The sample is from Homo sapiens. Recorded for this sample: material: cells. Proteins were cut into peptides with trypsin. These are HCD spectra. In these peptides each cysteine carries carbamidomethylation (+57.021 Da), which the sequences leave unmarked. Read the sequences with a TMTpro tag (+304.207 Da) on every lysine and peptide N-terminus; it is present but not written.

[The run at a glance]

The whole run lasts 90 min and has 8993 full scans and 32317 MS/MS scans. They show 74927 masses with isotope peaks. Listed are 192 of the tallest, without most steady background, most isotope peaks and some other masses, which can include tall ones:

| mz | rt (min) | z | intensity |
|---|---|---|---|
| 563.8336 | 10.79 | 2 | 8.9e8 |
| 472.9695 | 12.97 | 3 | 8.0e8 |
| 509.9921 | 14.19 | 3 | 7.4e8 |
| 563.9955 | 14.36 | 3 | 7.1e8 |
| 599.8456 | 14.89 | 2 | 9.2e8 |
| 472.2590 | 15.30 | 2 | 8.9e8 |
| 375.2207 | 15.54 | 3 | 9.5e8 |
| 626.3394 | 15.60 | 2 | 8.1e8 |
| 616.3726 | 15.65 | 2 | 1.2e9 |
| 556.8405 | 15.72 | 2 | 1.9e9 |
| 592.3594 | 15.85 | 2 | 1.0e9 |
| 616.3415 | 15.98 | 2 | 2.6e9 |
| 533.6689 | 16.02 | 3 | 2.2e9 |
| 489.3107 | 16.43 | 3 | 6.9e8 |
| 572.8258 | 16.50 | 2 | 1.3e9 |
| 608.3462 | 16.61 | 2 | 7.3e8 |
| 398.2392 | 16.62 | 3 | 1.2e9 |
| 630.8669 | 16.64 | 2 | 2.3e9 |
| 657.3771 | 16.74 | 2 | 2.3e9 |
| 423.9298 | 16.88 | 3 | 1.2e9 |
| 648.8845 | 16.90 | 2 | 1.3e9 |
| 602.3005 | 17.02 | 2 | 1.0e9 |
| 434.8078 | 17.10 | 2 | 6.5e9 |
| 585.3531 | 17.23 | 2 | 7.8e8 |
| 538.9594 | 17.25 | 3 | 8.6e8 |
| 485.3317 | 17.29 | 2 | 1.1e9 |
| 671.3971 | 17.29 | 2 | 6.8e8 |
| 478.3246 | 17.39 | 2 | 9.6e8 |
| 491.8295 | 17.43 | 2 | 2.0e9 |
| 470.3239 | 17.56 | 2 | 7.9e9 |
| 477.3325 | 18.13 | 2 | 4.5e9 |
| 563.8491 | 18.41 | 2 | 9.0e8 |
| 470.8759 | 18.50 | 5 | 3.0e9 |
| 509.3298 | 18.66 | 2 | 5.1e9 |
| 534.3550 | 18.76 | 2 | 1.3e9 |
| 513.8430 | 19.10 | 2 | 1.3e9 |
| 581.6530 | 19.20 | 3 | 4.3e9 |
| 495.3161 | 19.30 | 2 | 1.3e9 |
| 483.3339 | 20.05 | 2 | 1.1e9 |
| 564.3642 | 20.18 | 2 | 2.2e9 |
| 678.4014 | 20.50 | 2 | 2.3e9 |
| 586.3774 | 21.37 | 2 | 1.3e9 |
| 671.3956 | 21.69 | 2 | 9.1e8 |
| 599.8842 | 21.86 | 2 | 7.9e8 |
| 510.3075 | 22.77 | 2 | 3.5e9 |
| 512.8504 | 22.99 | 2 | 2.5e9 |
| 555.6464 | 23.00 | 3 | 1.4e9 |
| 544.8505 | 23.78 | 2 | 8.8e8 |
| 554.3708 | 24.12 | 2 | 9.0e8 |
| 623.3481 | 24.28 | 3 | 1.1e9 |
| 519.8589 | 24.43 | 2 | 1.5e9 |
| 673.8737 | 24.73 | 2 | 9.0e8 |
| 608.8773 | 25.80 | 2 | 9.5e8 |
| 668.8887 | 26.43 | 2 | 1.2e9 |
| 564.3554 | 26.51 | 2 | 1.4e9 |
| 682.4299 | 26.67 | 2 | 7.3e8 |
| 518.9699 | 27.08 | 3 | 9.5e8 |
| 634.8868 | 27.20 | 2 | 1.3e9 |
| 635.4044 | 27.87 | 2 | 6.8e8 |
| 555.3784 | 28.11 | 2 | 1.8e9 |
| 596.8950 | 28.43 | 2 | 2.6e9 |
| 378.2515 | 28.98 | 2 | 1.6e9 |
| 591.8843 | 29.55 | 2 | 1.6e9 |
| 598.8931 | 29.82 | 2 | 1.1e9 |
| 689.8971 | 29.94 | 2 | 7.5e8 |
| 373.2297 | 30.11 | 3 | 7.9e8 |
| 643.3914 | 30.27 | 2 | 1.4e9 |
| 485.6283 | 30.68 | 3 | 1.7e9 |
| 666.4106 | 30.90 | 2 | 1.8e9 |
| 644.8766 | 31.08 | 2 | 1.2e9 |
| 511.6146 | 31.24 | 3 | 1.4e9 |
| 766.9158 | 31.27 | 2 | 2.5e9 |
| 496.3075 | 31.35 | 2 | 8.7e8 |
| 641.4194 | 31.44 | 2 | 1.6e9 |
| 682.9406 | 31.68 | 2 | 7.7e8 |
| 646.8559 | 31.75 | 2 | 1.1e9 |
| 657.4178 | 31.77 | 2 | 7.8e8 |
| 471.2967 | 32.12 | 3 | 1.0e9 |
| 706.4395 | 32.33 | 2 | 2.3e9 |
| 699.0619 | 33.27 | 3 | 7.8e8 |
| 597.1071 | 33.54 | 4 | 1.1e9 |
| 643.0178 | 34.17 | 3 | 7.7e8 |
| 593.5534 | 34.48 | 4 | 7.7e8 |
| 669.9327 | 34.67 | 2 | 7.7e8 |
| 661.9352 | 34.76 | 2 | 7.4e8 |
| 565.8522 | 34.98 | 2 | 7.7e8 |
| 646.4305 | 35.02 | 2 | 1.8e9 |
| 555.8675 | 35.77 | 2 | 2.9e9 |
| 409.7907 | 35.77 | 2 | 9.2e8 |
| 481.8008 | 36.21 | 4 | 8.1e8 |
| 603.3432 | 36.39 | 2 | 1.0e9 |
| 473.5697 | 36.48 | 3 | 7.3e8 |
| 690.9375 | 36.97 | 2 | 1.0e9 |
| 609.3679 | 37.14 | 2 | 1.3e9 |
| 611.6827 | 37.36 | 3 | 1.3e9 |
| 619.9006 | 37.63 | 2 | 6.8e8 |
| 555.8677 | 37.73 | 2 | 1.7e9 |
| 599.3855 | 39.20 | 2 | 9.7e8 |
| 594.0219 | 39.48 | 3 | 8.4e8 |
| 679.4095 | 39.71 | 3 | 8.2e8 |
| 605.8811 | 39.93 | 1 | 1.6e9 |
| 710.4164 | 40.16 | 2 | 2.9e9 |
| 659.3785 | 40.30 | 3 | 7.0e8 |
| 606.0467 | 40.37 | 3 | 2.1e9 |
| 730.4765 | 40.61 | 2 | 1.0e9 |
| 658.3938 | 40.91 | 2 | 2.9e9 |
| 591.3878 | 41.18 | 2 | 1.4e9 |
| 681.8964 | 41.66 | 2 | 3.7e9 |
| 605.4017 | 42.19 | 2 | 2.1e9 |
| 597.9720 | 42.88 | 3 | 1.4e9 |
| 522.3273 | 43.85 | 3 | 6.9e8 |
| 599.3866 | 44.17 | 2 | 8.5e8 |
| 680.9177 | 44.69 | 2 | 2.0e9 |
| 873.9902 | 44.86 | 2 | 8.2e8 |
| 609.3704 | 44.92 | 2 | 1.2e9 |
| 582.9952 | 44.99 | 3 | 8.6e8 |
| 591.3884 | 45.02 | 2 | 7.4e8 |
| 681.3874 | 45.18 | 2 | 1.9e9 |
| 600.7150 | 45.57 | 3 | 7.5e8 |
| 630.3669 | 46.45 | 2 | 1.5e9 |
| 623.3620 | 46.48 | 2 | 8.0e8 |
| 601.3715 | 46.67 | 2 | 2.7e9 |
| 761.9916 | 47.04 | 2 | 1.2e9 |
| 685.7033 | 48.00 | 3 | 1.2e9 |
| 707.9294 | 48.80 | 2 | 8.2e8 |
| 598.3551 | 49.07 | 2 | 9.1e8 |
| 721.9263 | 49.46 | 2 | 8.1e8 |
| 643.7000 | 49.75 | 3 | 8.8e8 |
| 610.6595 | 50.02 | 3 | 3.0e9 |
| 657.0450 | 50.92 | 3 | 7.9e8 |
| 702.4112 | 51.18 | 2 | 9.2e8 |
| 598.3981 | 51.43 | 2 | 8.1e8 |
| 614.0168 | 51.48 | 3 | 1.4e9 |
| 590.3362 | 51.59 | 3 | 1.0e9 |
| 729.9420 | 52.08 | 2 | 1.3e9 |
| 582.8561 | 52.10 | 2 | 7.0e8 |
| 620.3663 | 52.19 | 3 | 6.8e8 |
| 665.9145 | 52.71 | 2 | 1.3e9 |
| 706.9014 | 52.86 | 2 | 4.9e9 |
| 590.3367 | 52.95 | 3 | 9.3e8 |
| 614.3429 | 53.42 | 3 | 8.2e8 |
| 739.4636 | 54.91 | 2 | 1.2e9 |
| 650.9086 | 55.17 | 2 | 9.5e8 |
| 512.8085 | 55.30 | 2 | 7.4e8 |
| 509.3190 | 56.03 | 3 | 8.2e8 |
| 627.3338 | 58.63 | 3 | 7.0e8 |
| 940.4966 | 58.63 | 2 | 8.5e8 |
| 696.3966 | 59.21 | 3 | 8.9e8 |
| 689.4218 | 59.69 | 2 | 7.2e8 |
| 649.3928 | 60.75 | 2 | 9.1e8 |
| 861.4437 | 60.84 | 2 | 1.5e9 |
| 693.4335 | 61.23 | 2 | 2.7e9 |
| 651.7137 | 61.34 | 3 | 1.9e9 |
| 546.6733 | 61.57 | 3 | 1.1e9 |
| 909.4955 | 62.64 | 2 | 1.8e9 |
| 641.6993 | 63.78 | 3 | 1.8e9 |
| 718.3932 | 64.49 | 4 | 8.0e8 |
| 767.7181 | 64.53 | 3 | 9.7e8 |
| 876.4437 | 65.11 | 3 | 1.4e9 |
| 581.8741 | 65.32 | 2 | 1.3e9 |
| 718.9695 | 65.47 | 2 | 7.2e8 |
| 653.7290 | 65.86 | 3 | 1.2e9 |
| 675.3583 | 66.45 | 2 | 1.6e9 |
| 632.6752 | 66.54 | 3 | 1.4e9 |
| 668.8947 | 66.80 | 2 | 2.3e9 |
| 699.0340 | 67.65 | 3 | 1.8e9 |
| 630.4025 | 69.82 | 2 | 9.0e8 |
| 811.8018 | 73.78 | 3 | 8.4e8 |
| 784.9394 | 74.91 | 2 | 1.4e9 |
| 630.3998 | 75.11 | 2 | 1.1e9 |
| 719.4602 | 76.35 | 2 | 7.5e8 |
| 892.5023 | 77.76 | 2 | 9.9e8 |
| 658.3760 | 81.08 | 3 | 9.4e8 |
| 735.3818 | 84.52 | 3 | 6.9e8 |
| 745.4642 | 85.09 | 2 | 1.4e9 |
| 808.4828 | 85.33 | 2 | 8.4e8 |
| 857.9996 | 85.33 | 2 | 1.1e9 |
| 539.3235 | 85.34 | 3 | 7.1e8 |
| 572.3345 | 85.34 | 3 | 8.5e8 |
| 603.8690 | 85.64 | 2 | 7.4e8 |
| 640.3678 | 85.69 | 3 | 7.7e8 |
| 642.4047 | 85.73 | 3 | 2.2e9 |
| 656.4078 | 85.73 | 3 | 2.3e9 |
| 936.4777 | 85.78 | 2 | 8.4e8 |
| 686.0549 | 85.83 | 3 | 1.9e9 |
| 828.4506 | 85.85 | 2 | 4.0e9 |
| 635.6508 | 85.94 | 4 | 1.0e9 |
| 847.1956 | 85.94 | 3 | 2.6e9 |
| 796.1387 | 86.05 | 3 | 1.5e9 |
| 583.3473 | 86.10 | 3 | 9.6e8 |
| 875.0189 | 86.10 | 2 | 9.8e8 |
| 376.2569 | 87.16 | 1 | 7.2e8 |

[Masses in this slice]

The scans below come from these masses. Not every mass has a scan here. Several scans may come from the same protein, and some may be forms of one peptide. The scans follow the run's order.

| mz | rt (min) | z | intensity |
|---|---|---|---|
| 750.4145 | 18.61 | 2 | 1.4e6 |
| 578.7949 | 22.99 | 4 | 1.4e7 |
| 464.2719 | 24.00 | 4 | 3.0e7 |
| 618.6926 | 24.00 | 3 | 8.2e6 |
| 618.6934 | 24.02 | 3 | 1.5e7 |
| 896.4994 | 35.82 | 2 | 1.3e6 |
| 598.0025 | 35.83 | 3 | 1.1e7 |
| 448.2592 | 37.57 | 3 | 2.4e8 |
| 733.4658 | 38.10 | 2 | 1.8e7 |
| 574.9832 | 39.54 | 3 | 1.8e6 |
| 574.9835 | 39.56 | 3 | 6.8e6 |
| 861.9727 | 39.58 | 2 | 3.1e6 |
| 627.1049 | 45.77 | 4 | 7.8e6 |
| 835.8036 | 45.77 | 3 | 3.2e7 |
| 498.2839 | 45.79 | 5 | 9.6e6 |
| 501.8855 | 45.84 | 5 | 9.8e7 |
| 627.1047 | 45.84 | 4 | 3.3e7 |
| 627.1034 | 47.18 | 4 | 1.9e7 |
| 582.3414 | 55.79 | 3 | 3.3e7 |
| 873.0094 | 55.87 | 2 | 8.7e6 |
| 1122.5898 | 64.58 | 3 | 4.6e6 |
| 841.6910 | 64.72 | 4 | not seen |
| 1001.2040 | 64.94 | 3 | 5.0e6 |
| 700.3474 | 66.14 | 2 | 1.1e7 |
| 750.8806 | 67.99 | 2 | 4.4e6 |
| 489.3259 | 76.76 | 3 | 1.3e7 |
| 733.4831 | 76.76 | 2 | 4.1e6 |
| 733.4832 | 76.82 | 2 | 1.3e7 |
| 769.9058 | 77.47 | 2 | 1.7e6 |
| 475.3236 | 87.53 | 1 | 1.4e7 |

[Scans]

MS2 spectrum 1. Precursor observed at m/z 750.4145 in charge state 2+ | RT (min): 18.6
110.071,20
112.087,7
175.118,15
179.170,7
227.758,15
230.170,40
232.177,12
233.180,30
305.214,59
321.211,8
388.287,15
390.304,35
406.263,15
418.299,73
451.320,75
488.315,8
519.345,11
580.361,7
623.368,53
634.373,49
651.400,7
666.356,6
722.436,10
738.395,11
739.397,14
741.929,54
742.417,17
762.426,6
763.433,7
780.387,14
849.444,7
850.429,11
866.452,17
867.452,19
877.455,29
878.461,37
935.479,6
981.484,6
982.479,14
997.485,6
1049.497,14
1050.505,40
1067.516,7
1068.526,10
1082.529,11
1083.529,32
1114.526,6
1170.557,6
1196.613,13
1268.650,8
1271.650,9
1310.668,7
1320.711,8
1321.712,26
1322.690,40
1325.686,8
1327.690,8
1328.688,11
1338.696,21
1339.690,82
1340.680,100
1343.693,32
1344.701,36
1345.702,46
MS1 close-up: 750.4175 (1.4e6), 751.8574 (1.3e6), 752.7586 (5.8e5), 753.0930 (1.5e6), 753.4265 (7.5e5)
Proposed peptide: ITDQDGDK (99%)
From: Sodium-coupled neutral amino acid symporter 1 (SLC38A1, Q9H2H9)
Matched peaks: y1 = 451.32, y3 = 623.37, y4 = 738.40, y5 = 866.45, y6 = 981.48, y7 = 1082.53, b1 = 418.30, b2 = 519.35, b3 = 634.37, b4 = 762.43, b5 = 877.46, b7 = 1049.50, a1 = 390.30, tag ion = 305.21, y5 isotope = 867.45

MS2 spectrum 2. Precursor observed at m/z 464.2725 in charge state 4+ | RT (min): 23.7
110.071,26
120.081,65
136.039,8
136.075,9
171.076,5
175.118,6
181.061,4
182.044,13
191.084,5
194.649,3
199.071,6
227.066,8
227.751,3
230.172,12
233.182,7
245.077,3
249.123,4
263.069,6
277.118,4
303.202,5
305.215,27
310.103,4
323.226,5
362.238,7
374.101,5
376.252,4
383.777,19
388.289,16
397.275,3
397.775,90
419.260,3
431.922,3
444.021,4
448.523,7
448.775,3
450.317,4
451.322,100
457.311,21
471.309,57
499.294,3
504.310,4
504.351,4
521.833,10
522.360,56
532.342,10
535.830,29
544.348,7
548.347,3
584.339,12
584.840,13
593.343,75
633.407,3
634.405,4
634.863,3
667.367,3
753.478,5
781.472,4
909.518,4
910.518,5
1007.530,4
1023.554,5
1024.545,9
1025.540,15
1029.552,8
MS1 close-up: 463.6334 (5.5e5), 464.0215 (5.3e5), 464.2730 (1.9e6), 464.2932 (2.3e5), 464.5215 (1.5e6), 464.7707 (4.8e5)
Proposed peptide: GKFEDM(+15.99)AK (99%)
From: High mobility group protein B1 (HMGB1, P09429) (or a close relative)
Matched peaks: y1 = 451.32, y2 = 522.36, b1 = 362.24, b2^2+ = 397.78, b3^2+ = 471.31, b4^2+ = 535.83, b5^2+ = 593.34, y2-H2O = 504.35, b5-H2O^2+ = 584.34, internal-ED-H2O = 227.07, internal-ED = 245.08, internal-FE-CO = 249.12, internal-DM(+15.99) = 263.07, internal-FE = 277.12, immonium F = 120.08, tag ion = 305.22, b5-H2O^2+ isotope = 584.84

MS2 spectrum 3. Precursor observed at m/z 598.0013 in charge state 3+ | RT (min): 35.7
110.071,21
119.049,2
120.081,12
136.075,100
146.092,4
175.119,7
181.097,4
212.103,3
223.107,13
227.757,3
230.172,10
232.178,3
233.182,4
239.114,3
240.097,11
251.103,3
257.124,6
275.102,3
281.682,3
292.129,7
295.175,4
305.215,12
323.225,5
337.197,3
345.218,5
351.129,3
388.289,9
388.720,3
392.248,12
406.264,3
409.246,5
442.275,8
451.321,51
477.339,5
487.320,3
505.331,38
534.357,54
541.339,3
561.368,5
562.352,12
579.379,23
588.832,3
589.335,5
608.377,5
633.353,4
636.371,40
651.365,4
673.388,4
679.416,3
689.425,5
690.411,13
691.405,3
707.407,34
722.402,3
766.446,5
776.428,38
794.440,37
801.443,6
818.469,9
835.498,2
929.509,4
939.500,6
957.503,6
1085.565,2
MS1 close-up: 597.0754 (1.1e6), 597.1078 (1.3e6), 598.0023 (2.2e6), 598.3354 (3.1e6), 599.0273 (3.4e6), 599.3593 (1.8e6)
Proposed peptide: SIMASYQQQK (99%)
From: Elongator complex protein 1 (ELP1, O95163)
Matched peaks: y1 = 451.32, y2 = 579.38, y4 = 835.50, b1 = 392.25, b2 = 505.33, b3 = 636.37, b4 = 707.41, b5 = 794.44, b6 = 957.50, b7 = 1085.57, y2-H2O = 561.37, y2-NH3 = 562.35, y2-NH3^2+ = 281.68, y3-H2O = 689.43, y3-NH3 = 690.41, y4-NH3 = 818.47, b2-H2O = 487.32, b5-H2O = 776.43, b6-H2O = 939.50, a2 = 477.34, a3 = 608.38, a4 = 679.42, a5 = 766.45, a6 = 929.51, internal-SY-CO = 223.11, internal-SY = 251.10, internal-QQ = 257.12, internal-YQ = 292.13, immonium Y = 136.08, tag ion = 305.22

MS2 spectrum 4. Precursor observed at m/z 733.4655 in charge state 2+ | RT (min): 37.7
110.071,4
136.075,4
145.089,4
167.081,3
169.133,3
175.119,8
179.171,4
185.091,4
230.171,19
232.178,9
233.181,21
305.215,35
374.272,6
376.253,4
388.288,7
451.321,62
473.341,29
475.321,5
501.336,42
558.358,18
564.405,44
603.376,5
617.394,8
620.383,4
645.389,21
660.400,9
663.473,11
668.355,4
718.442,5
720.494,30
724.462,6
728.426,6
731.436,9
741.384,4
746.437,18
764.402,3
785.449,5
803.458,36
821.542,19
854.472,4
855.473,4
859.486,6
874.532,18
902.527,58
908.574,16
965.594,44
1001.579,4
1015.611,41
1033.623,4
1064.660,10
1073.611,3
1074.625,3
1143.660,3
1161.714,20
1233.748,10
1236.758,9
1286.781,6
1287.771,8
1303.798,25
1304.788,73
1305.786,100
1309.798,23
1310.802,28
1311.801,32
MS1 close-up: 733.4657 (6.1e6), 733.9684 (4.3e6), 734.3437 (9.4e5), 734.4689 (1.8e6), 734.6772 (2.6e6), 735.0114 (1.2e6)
Proposed peptide: PVGSTGVIK (99%)
From: PDZ and LIM domain protein 5 (PDLIM5, Q96HC4)
Matched peaks: y1 = 451.32, y2 = 564.41, y3 = 663.47, y4 = 720.49, y5 = 821.54, y6 = 908.57, y7 = 965.59, y8 = 1064.66, b2 = 501.34, b3 = 558.36, b4 = 645.39, b5 = 746.44, b6 = 803.46, b7 = 902.53, b8 = 1015.61, b5-H2O = 728.43, b6-H2O = 785.45, a1 = 374.27, a2 = 473.34, a4 = 617.39, a5 = 718.44, a7 = 874.53, precursor-H2O^2+ = 724.46, tag ion = 305.22

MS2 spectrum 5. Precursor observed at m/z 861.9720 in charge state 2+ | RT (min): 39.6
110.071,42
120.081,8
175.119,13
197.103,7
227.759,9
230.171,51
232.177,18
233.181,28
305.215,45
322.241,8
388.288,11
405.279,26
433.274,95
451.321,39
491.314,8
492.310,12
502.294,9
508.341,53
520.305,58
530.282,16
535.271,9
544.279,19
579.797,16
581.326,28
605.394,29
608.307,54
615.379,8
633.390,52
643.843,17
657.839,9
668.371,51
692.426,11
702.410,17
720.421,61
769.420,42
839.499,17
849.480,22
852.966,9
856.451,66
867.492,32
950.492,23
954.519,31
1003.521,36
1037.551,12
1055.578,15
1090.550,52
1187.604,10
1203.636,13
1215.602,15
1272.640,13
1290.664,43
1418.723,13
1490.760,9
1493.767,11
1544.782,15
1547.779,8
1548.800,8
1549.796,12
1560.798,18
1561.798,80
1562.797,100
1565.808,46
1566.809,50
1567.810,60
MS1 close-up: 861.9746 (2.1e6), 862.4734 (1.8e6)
Proposed peptide: QSLSFSTCGK (99%)
From: Elongator complex protein 1 (ELP1, O95163)
Matched peaks: y1 = 451.32, y2 = 508.34, y3 = 668.37, y4 = 769.42, y5 = 856.45, y6 = 1003.52, y7 = 1090.55, y8 = 1203.64, y9 = 1290.66, b1 = 433.27, b2 = 520.31, b3 = 633.39, b4 = 720.42, b5 = 867.49, b6 = 954.52, b7 = 1055.58, b8 = 1215.60, y2-NH3 = 491.31, b2-H2O = 502.29, b3-H2O = 615.38, b4-H2O = 702.41, b5-H2O = 849.48, b7-H2O = 1037.55, a1 = 405.28, a2 = 492.31, a3 = 605.39, a4 = 692.43, a5 = 839.50, a8 = 1187.60, precursor-H2O^2+ = 852.97, immonium F = 120.08, tag ion = 305.22

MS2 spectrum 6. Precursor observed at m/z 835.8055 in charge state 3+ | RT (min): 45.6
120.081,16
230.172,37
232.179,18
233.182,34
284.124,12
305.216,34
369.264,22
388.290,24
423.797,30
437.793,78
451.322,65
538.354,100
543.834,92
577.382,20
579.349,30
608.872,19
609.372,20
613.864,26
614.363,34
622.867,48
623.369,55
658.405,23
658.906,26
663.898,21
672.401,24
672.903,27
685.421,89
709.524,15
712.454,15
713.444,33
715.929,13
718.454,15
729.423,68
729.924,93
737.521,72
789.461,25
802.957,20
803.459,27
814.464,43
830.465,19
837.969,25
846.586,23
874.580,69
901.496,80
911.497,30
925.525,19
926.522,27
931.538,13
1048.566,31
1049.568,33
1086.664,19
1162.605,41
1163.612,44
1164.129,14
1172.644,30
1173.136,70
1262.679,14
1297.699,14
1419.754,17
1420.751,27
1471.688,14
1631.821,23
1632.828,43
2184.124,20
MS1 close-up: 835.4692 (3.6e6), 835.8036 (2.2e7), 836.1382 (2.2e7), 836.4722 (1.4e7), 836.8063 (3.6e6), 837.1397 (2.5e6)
Proposed peptide: KHPDASVNFSEFSK (99%)
From: High mobility group protein B1 (HMGB1, P09429)
Matched peaks: y1 = 451.32, y2 = 538.35, y3 = 685.42, y4 = 814.46, y5 = 901.50, y6 = 1048.57, y7 = 1162.61, y10 = 1419.75, y12 = 1631.82, b1 = 737.52, b1^2+ = 369.26, b2 = 874.58, b2^2+ = 437.79, b4 = 1086.66, b4^2+ = 543.83, b5^2+ = 579.35, b6^2+ = 622.87, b7^2+ = 672.40, b8^2+ = 729.42, b9^2+ = 802.96, b6-H2O^2+ = 613.86, b6-NH3^2+ = 614.36, b7-NH3^2+ = 663.90, b10-NH3^2+ = 837.97, a1 = 709.52, a2 = 846.59, internal-PDA = 284.12, immonium F = 120.08, tag ion = 305.22, b6^2+ isotope = 623.37, b7^2+ isotope = 672.90, b8^2+ isotope = 729.92, b9^2+ isotope = 803.46, y6 isotope = 1049.57, y7 isotope = 1163.61, y10 isotope = 1420.75, y12 isotope = 1632.83

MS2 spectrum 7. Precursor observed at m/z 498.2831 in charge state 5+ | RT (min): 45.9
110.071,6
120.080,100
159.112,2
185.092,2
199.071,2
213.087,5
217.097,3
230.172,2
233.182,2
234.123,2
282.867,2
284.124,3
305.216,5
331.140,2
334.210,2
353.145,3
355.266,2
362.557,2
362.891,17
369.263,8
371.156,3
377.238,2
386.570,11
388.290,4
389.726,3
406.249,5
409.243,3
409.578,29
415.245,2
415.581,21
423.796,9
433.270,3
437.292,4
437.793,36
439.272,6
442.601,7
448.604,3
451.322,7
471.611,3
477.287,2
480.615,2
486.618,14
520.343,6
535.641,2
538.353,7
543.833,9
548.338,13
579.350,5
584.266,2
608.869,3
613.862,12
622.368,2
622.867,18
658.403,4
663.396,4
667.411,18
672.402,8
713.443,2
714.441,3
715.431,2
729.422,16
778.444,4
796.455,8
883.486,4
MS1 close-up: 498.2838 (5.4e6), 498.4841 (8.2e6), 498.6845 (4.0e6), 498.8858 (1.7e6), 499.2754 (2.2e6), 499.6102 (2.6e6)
Relative to scan 6, the neutral mass is about 18.02 Da lighter. Shared peaks include scan 6's b1^2+, b2^2+, b4^2+, b5^2+, b6^2+, b7^2+, b8^2+ and y1. Moved by the same mass: scan 6's y2 to 520.34, y3 to 667.41, y4 to 796.46, y5 to 883.49.
Proposed peptide: KHPDASVNFSEFS(-18.01)K (85%)
From: High mobility group protein B1 (HMGB1, P09429)
Matched peaks: y1 = 451.32, y2 = 520.34, y3 = 667.41, y3^2+ = 334.21, y4 = 796.46, y5 = 883.49, b1^2+ = 369.26, b2^2+ = 437.79, b4^2+ = 543.83, b4^3+ = 362.89, b5^2+ = 579.35, b5^3+ = 386.57, b6^2+ = 622.87, b6^3+ = 415.58, b7^2+ = 672.40, b7^3+ = 448.60, b8^2+ = 729.42, b8^3+ = 486.62, b9^3+ = 535.64, y4-H2O = 778.44, y4-H2O^2+ = 389.73, b6-H2O^2+ = 613.86, b7-H2O^2+ = 663.40, internal-PD-CO = 185.09, internal-PD = 213.09, internal-FS(-18.01) = 217.10, internal-PDA = 284.12, internal-PDAS = 371.16, internal-PDASVN = 584.27, immonium H = 110.07, immonium F = 120.08, tag ion = 305.22

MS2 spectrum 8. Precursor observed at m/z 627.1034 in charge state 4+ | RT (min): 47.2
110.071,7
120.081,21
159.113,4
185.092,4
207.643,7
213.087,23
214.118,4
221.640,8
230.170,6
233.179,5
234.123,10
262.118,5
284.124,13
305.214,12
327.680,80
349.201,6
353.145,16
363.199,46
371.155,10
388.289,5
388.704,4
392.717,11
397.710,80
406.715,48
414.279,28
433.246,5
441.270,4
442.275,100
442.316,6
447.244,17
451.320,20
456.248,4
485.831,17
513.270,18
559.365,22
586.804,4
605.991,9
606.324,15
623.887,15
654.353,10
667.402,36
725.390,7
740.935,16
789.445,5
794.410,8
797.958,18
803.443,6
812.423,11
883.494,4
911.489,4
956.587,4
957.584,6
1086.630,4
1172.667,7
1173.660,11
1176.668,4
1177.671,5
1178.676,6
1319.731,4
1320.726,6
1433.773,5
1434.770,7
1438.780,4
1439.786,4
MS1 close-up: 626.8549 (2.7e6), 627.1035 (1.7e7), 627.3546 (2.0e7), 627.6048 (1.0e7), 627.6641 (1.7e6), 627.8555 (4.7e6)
Proposed peptide: HPDASVNFSEFSKK (99%)
From: High mobility group protein B1 (HMGB1, P09429)
Matched peaks: y1 = 451.32, y2^2+ = 442.32, y3^2+ = 485.83, y4^2+ = 559.37, y5^2+ = 623.89, y6^2+ = 667.40, y7^2+ = 740.94, y8^2+ = 797.96, b1 = 442.28, b1^2+ = 221.64, b3 = 654.35, b3^2+ = 327.68, b4 = 725.39, b4^2+ = 363.20, b5 = 812.42, b5^2+ = 406.72, b6 = 911.49, b6^2+ = 456.25, b7^2+ = 513.27, b8^2+ = 586.80, y8-NH3^2+ = 789.45, b5-H2O = 794.41, b5-H2O^2+ = 397.71, b6-H2O^2+ = 447.24, a1 = 414.28, a6 = 883.49, internal-PD-CO = 185.09, internal-PD = 213.09, internal-VN = 214.12, internal-NF-CO = 234.12, internal-NF = 262.12, internal-PDA = 284.12, internal-PDAS = 371.16, immonium H = 110.07, immonium F = 120.08, tag ion = 305.21

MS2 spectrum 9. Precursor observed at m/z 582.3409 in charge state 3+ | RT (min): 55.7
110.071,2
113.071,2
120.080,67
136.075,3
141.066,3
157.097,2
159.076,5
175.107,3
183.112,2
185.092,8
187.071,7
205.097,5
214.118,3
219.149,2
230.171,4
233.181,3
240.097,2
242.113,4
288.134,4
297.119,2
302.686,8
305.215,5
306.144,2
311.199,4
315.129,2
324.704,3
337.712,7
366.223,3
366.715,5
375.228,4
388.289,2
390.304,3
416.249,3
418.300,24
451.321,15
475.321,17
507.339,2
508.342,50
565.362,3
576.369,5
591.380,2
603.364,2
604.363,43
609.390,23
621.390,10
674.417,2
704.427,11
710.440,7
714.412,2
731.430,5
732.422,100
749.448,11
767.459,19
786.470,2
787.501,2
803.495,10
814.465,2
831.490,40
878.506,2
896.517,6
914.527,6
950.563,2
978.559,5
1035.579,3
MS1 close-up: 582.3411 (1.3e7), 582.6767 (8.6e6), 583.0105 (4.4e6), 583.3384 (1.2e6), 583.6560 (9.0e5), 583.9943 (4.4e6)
Proposed peptide: LGEQVFGTTGK (99%)
From: Sodium-coupled neutral amino acid symporter 1 (SLC38A1, Q9H2H9)
Matched peaks: y1 = 451.32, y2 = 508.34, y3 = 609.39, y4 = 710.44, y5 = 767.46, y6 = 914.53, b1 = 418.30, b2 = 475.32, b3 = 604.36, b4 = 732.42, b5 = 831.49, b6 = 978.56, b7 = 1035.58, y3-H2O = 591.38, y5-H2O = 749.45, y5-H2O^2+ = 375.23, y6-H2O = 896.52, b4-H2O = 714.41, b5-NH3 = 814.47, a1 = 390.30, a3 = 576.37, a4 = 704.43, a5 = 803.50, a6 = 950.56, internal-GT-H2O = 141.07, internal-GT = 159.08, internal-GE = 187.07, internal-FG = 205.10, internal-FGT-H2O = 288.13, internal-GEQ-H2O = 297.12, internal-FGT = 306.14, internal-GEQ = 315.13, immonium F = 120.08, tag ion = 305.22

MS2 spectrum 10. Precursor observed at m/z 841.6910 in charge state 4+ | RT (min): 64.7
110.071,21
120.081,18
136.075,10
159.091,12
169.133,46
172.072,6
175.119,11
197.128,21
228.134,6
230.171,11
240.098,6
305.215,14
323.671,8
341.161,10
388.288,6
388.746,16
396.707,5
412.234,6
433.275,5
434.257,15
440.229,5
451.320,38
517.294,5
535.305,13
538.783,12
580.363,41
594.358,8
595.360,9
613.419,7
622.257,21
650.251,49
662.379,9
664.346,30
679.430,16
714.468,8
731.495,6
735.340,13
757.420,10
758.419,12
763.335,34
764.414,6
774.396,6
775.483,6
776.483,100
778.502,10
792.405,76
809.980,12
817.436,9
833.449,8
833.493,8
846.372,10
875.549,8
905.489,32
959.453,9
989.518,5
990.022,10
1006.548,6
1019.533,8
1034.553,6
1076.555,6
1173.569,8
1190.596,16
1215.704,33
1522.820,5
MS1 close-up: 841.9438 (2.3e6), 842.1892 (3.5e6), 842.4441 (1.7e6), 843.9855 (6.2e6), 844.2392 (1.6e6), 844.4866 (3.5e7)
Proposed peptide: ETEQINGNPVPDENGHIPGWVPVEK (99%)
From: RNA ligase 1 (RLIG1, Q8N999)
Matched peaks: y1 = 451.32, y2 = 580.36, y3 = 679.43, y4 = 776.48, y4^2+ = 388.75, y5 = 875.55, y8 = 1215.70, y15^2+ = 989.52, b1 = 434.26, b2 = 535.31, b3 = 664.35, b4 = 792.41, b5 = 905.49, b6 = 1019.53, b7 = 1076.56, b8 = 1190.60, b2-H2O = 517.29, b4-H2O = 774.40, b8-NH3 = 1173.57, a4 = 764.41, internal-PV-CO = 169.13, internal-NG = 172.07, internal-PV = 197.13, internal-IN = 228.13, internal-PGW = 341.16, internal-PGWV = 440.23, internal-PDENGH = 650.25, immonium H = 110.07, immonium W = 159.09, tag ion = 305.22, y15^2+ isotope = 990.02

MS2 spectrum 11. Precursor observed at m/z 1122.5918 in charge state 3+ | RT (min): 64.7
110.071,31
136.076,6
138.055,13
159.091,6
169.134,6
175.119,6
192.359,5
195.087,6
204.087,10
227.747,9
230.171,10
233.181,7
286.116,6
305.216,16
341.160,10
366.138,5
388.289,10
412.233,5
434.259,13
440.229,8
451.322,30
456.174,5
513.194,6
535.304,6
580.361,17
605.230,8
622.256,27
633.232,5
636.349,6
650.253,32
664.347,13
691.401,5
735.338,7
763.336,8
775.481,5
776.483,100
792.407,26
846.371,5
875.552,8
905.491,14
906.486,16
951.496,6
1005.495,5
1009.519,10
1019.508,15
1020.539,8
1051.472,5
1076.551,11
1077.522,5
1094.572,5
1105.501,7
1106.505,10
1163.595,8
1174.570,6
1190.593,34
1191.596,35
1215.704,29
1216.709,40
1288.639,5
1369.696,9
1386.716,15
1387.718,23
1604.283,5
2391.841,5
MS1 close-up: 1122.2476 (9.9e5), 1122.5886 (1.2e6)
Proposed peptide: ETEQINGNPVPDENGHIPGWVPVEK isolated at M+2 (90%) or ETEQINGNPVPDEN(+0.98)GHIPGWVPVEK isolated at M+1 (5%)
From: RNA ligase 1 (RLIG1, Q8N999)
Matched peaks, taking the likeliest candidate: y1 = 451.32, y2 = 580.36, y4 = 776.48, y5 = 875.55, y8 = 1215.70, b1 = 434.26, b2 = 535.30, b3 = 664.35, b4 = 792.41, b5 = 905.49, b7 = 1076.55, b8 = 1190.59, b10 = 1386.72, b10-NH3 = 1369.70, a3 = 636.35, internal-GH = 195.09, internal-NGN = 286.12, internal-PGW = 341.16, internal-PGWV = 440.23, internal-PDEN = 456.17, internal-PDENG = 513.19, internal-PDENGH = 650.25, immonium H = 110.07, immonium W = 159.09, tag ion = 305.22, b5 isotope = 906.49, b8 isotope = 1191.60, y8 isotope = 1216.71, b10 isotope = 1387.72

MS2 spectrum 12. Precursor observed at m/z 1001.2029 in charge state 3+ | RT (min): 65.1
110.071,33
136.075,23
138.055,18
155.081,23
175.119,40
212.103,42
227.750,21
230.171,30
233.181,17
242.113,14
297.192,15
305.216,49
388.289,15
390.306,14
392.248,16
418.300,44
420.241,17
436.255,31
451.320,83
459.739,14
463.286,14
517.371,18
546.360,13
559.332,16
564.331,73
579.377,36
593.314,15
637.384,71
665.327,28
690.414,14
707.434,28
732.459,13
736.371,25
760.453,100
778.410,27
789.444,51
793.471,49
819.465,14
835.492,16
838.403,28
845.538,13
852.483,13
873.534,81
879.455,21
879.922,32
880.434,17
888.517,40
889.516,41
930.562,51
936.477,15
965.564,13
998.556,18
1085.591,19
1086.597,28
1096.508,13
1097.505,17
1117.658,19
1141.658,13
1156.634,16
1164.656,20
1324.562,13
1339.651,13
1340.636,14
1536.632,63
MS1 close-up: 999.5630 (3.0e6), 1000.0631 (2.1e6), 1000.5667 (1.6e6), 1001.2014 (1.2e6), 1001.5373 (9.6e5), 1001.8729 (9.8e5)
Against scan 3, the neutral mass is about 1209.60 Da heavier. Recurring here: scan 3's b1, y1, y2 and y4.
Proposed peptide: SATPVLGPNSTANSIMASYQQQK (99%)
From: Elongator complex protein 1 (ELP1, O95163)
Matched peaks: y1 = 451.32, y2 = 579.38, y3 = 707.43, y4 = 835.49, y5 = 998.56, y6 = 1085.59, y7 = 1156.63, b1 = 392.25, b2 = 463.29, b3 = 564.33, b5 = 760.45, b6 = 873.53, b7 = 930.56, b9 = 1141.66, y3-NH3 = 690.41, a5 = 732.46, a6 = 845.54, immonium Y = 136.08, tag ion = 305.22

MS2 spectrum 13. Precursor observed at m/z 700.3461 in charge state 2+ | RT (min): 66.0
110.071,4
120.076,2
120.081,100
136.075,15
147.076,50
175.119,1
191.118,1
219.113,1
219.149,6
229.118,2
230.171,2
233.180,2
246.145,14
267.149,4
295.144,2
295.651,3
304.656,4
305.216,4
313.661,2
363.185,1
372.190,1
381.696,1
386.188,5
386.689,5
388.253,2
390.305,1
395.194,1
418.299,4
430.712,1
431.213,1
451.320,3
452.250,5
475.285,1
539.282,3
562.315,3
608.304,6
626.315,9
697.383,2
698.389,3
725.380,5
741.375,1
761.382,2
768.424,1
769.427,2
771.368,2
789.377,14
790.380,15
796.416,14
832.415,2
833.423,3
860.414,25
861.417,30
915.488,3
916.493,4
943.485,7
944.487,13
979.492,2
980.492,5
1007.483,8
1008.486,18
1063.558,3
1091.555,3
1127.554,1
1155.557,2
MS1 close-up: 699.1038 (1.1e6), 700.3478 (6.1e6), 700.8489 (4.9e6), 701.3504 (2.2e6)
Proposed peptide: M(+15.99)SSYAFFVQ (99%)
From: High mobility group protein B1 (HMGB1, P09429) (or a close relative)
Matched peaks: y1 = 147.08, y2 = 246.15, y7 = 861.42, b1 = 452.25, b2 = 539.28, b3 = 626.32, b4 = 789.38, b5 = 860.41, b6 = 1007.48, y2-NH3 = 229.12, b2-CH4SO = 475.29, b3-CH4SO = 562.32, b3-H2O = 608.30, b4-CH4SO = 725.38, b4-H2O = 771.37, b5-CH4SO = 796.42, b6-CH4SO = 943.49, a4 = 761.38, a5 = 832.42, a6 = 979.49, internal-AF-CO = 191.12, internal-AF = 219.11, internal-FF-CO = 267.15, internal-FF = 295.14, immonium F = 120.08, immonium Y = 136.08, tag ion = 305.22, b4 isotope = 790.38

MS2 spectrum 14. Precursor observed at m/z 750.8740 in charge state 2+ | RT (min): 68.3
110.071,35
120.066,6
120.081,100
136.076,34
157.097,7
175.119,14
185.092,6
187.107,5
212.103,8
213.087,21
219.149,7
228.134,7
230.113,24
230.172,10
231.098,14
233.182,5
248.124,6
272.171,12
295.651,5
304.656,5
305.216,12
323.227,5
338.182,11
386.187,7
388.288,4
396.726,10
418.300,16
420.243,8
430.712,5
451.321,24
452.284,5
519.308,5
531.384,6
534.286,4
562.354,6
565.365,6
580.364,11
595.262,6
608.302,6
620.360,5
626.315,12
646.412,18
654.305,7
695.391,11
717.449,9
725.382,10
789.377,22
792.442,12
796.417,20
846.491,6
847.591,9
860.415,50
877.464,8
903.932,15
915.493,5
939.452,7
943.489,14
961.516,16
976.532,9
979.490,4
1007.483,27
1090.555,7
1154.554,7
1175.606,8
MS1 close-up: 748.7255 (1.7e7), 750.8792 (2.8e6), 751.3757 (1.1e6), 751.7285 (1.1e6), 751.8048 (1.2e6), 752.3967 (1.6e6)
Relative to scan 13, this peptide measures about 101.06 Da heavier. The peaks in common include scan 13's b3, b4, b5 and b6.
Proposed peptide: M(+15.99)SSYAFFVQT (99%)
From: High mobility group protein B1 (HMGB1, P09429) (or a close relative)
Matched peaks: y1 = 120.07, y2 = 248.12, b3 = 626.32, b4 = 789.38, b5 = 860.42, b6 = 1007.48, b7 = 1154.55, y2-H2O = 230.11, y2-NH3 = 231.10, b3-H2O = 608.30, b4-CH4SO = 725.38, b5-CH4SO = 796.42, b6-CH4SO = 943.49, b7-CH4SO = 1090.56, a6 = 979.49, immonium F = 120.08, immonium Y = 136.08, tag ion = 305.22

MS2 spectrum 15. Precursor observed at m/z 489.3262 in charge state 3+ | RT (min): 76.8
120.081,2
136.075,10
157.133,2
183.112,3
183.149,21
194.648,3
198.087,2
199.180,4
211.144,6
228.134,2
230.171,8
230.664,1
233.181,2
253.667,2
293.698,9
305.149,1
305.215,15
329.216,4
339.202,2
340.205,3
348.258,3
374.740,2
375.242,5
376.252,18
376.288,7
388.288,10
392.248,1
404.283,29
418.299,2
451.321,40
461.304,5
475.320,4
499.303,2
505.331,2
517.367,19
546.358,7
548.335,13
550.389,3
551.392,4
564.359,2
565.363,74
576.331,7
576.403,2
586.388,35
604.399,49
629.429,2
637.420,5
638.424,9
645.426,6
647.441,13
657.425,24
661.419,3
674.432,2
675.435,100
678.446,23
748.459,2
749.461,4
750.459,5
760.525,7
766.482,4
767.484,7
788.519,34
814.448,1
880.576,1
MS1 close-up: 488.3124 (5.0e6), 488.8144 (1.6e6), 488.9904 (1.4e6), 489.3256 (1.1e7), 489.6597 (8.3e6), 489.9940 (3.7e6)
Proposed peptide: VLSAIINK (99%)
From: Intron Large complex component GCFC2 (GCFC2, P16383)
Matched peaks: y1 = 451.32, y2 = 565.36, y3 = 678.45, b1 = 404.28, b2 = 517.37, b3 = 604.40, b4 = 675.44, b5 = 788.52, y2-NH3 = 548.34, y3-NH3 = 661.42, b3-H2O = 586.39, b4-H2O = 657.43, a1 = 376.29, a3 = 576.40, a4 = 647.44, a5 = 760.53, internal-IN = 228.13, tag ion = 305.22

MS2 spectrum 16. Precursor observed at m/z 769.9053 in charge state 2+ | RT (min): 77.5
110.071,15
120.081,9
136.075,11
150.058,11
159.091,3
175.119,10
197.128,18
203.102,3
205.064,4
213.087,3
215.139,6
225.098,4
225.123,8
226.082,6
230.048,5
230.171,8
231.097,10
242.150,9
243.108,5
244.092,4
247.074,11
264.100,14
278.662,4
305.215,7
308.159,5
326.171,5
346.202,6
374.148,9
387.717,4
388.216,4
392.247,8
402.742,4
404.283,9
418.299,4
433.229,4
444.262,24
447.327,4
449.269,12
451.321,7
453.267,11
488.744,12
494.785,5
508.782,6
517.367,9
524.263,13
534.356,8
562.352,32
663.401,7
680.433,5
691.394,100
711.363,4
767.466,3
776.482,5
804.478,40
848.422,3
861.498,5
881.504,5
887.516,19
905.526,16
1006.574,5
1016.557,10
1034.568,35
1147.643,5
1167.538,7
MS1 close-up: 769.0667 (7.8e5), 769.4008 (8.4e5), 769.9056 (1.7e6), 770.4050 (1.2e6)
Proposed peptide: SGLELTELQNM (99%)
From: Sodium-coupled neutral amino acid symporter 1 (SLC38A1, Q9H2H9)
Matched peaks: y1 = 150.06, y2 = 264.10, y7 = 848.42, b1 = 392.25, b2 = 449.27, b3 = 562.35, b4 = 691.39, b5 = 804.48, b6 = 905.53, b7 = 1034.57, b8 = 1147.64, y2-NH3 = 247.07, y3-H2O = 374.15, b6-H2O = 887.52, b7-H2O = 1016.56, a3 = 534.36, a4 = 663.40, a5 = 776.48, a7 = 1006.57, internal-LT-H2O = 197.13, internal-TE-CO = 203.10, internal-TE-H2O = 213.09, internal-LT = 215.14, internal-TE = 231.10, internal-LQ = 242.15, internal-QN = 243.11, tag ion = 305.22

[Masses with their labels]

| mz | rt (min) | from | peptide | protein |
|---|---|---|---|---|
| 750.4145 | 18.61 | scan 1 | ITDQDGDK | SLC38A1 |
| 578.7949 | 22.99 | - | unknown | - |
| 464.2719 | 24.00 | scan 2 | GKFEDM(+15.99)AK | HMGB1 (or a close relative) |
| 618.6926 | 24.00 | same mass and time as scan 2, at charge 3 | GKFEDM(+15.99)AK | HMGB1 (or a close relative) |
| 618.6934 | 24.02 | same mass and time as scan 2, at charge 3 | GKFEDM(+15.99)AK | HMGB1 (or a close relative) |
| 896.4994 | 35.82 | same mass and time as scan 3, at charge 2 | SIMASYQQQK | ELP1 |
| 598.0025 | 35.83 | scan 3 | SIMASYQQQK | ELP1 |
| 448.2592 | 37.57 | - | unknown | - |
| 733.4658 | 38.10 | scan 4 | PVGSTGVIK | PDLIM5 |
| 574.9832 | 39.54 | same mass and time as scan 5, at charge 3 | QSLSFSTCGK | ELP1 |
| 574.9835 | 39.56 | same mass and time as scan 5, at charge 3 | QSLSFSTCGK | ELP1 |
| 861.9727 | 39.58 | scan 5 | QSLSFSTCGK | ELP1 |
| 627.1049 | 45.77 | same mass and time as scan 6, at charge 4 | KHPDASVNFSEFSK | HMGB1 |
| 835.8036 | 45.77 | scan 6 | KHPDASVNFSEFSK | HMGB1 |
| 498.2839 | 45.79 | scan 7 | KHPDASVNFSEFS(-18.01)K | HMGB1 |
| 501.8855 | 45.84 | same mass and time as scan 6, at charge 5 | KHPDASVNFSEFSK | HMGB1 |
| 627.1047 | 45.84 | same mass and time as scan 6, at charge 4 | KHPDASVNFSEFSK | HMGB1 |
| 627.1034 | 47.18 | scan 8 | HPDASVNFSEFSKK | HMGB1 |
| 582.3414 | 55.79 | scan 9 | LGEQVFGTTGK | SLC38A1 |
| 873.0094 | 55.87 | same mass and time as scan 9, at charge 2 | LGEQVFGTTGK | SLC38A1 |
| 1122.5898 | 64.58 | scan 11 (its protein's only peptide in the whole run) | ETEQINGNPVPDENGHIPGWVPVEK isolated at M+2 | RLIG1 (rests on one peptide) |
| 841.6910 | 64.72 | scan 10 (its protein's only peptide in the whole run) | ETEQINGNPVPDENGHIPGWVPVEK | RLIG1 (rests on one peptide) |
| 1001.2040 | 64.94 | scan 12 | SATPVLGPNSTANSIMASYQQQK | ELP1 |
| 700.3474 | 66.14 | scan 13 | M(+15.99)SSYAFFVQ | HMGB1 (or a close relative) |
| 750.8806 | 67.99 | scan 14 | M(+15.99)SSYAFFVQT | HMGB1 (or a close relative) |
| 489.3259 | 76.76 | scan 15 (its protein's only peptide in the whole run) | VLSAIINK | GCFC2 (rests on one peptide) |
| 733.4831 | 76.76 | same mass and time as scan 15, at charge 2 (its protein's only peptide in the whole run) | VLSAIINK | GCFC2 (rests on one peptide) |
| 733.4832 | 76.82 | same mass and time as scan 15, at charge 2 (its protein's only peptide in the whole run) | VLSAIINK | GCFC2 (rests on one peptide) |
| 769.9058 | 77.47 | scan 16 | SGLELTELQNM | SLC38A1 |
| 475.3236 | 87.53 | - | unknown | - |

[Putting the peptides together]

- Scans 1, 9 and 16: 3 peptides of Sodium-coupled neutral amino acid symporter 1 (SLC38A1, Q9H2H9). These scans cover residues 6-16, 137-147 and 441-448 of its 487 residues.
- Scans 2, 6, 7, 8, 13 and 14: 5 peptides of High mobility group protein B1 (HMGB1, P09429). These scans cover residues 13-22, 30-44 and 58-65 of its 215 residues. 3 of the peptides could also come from a close relative.
- Scans 3, 5 and 12: 3 peptides of Elongator complex protein 1 (ELP1, O95163). These scans cover residues 334-343 and 1282-1304 of its 1332 residues.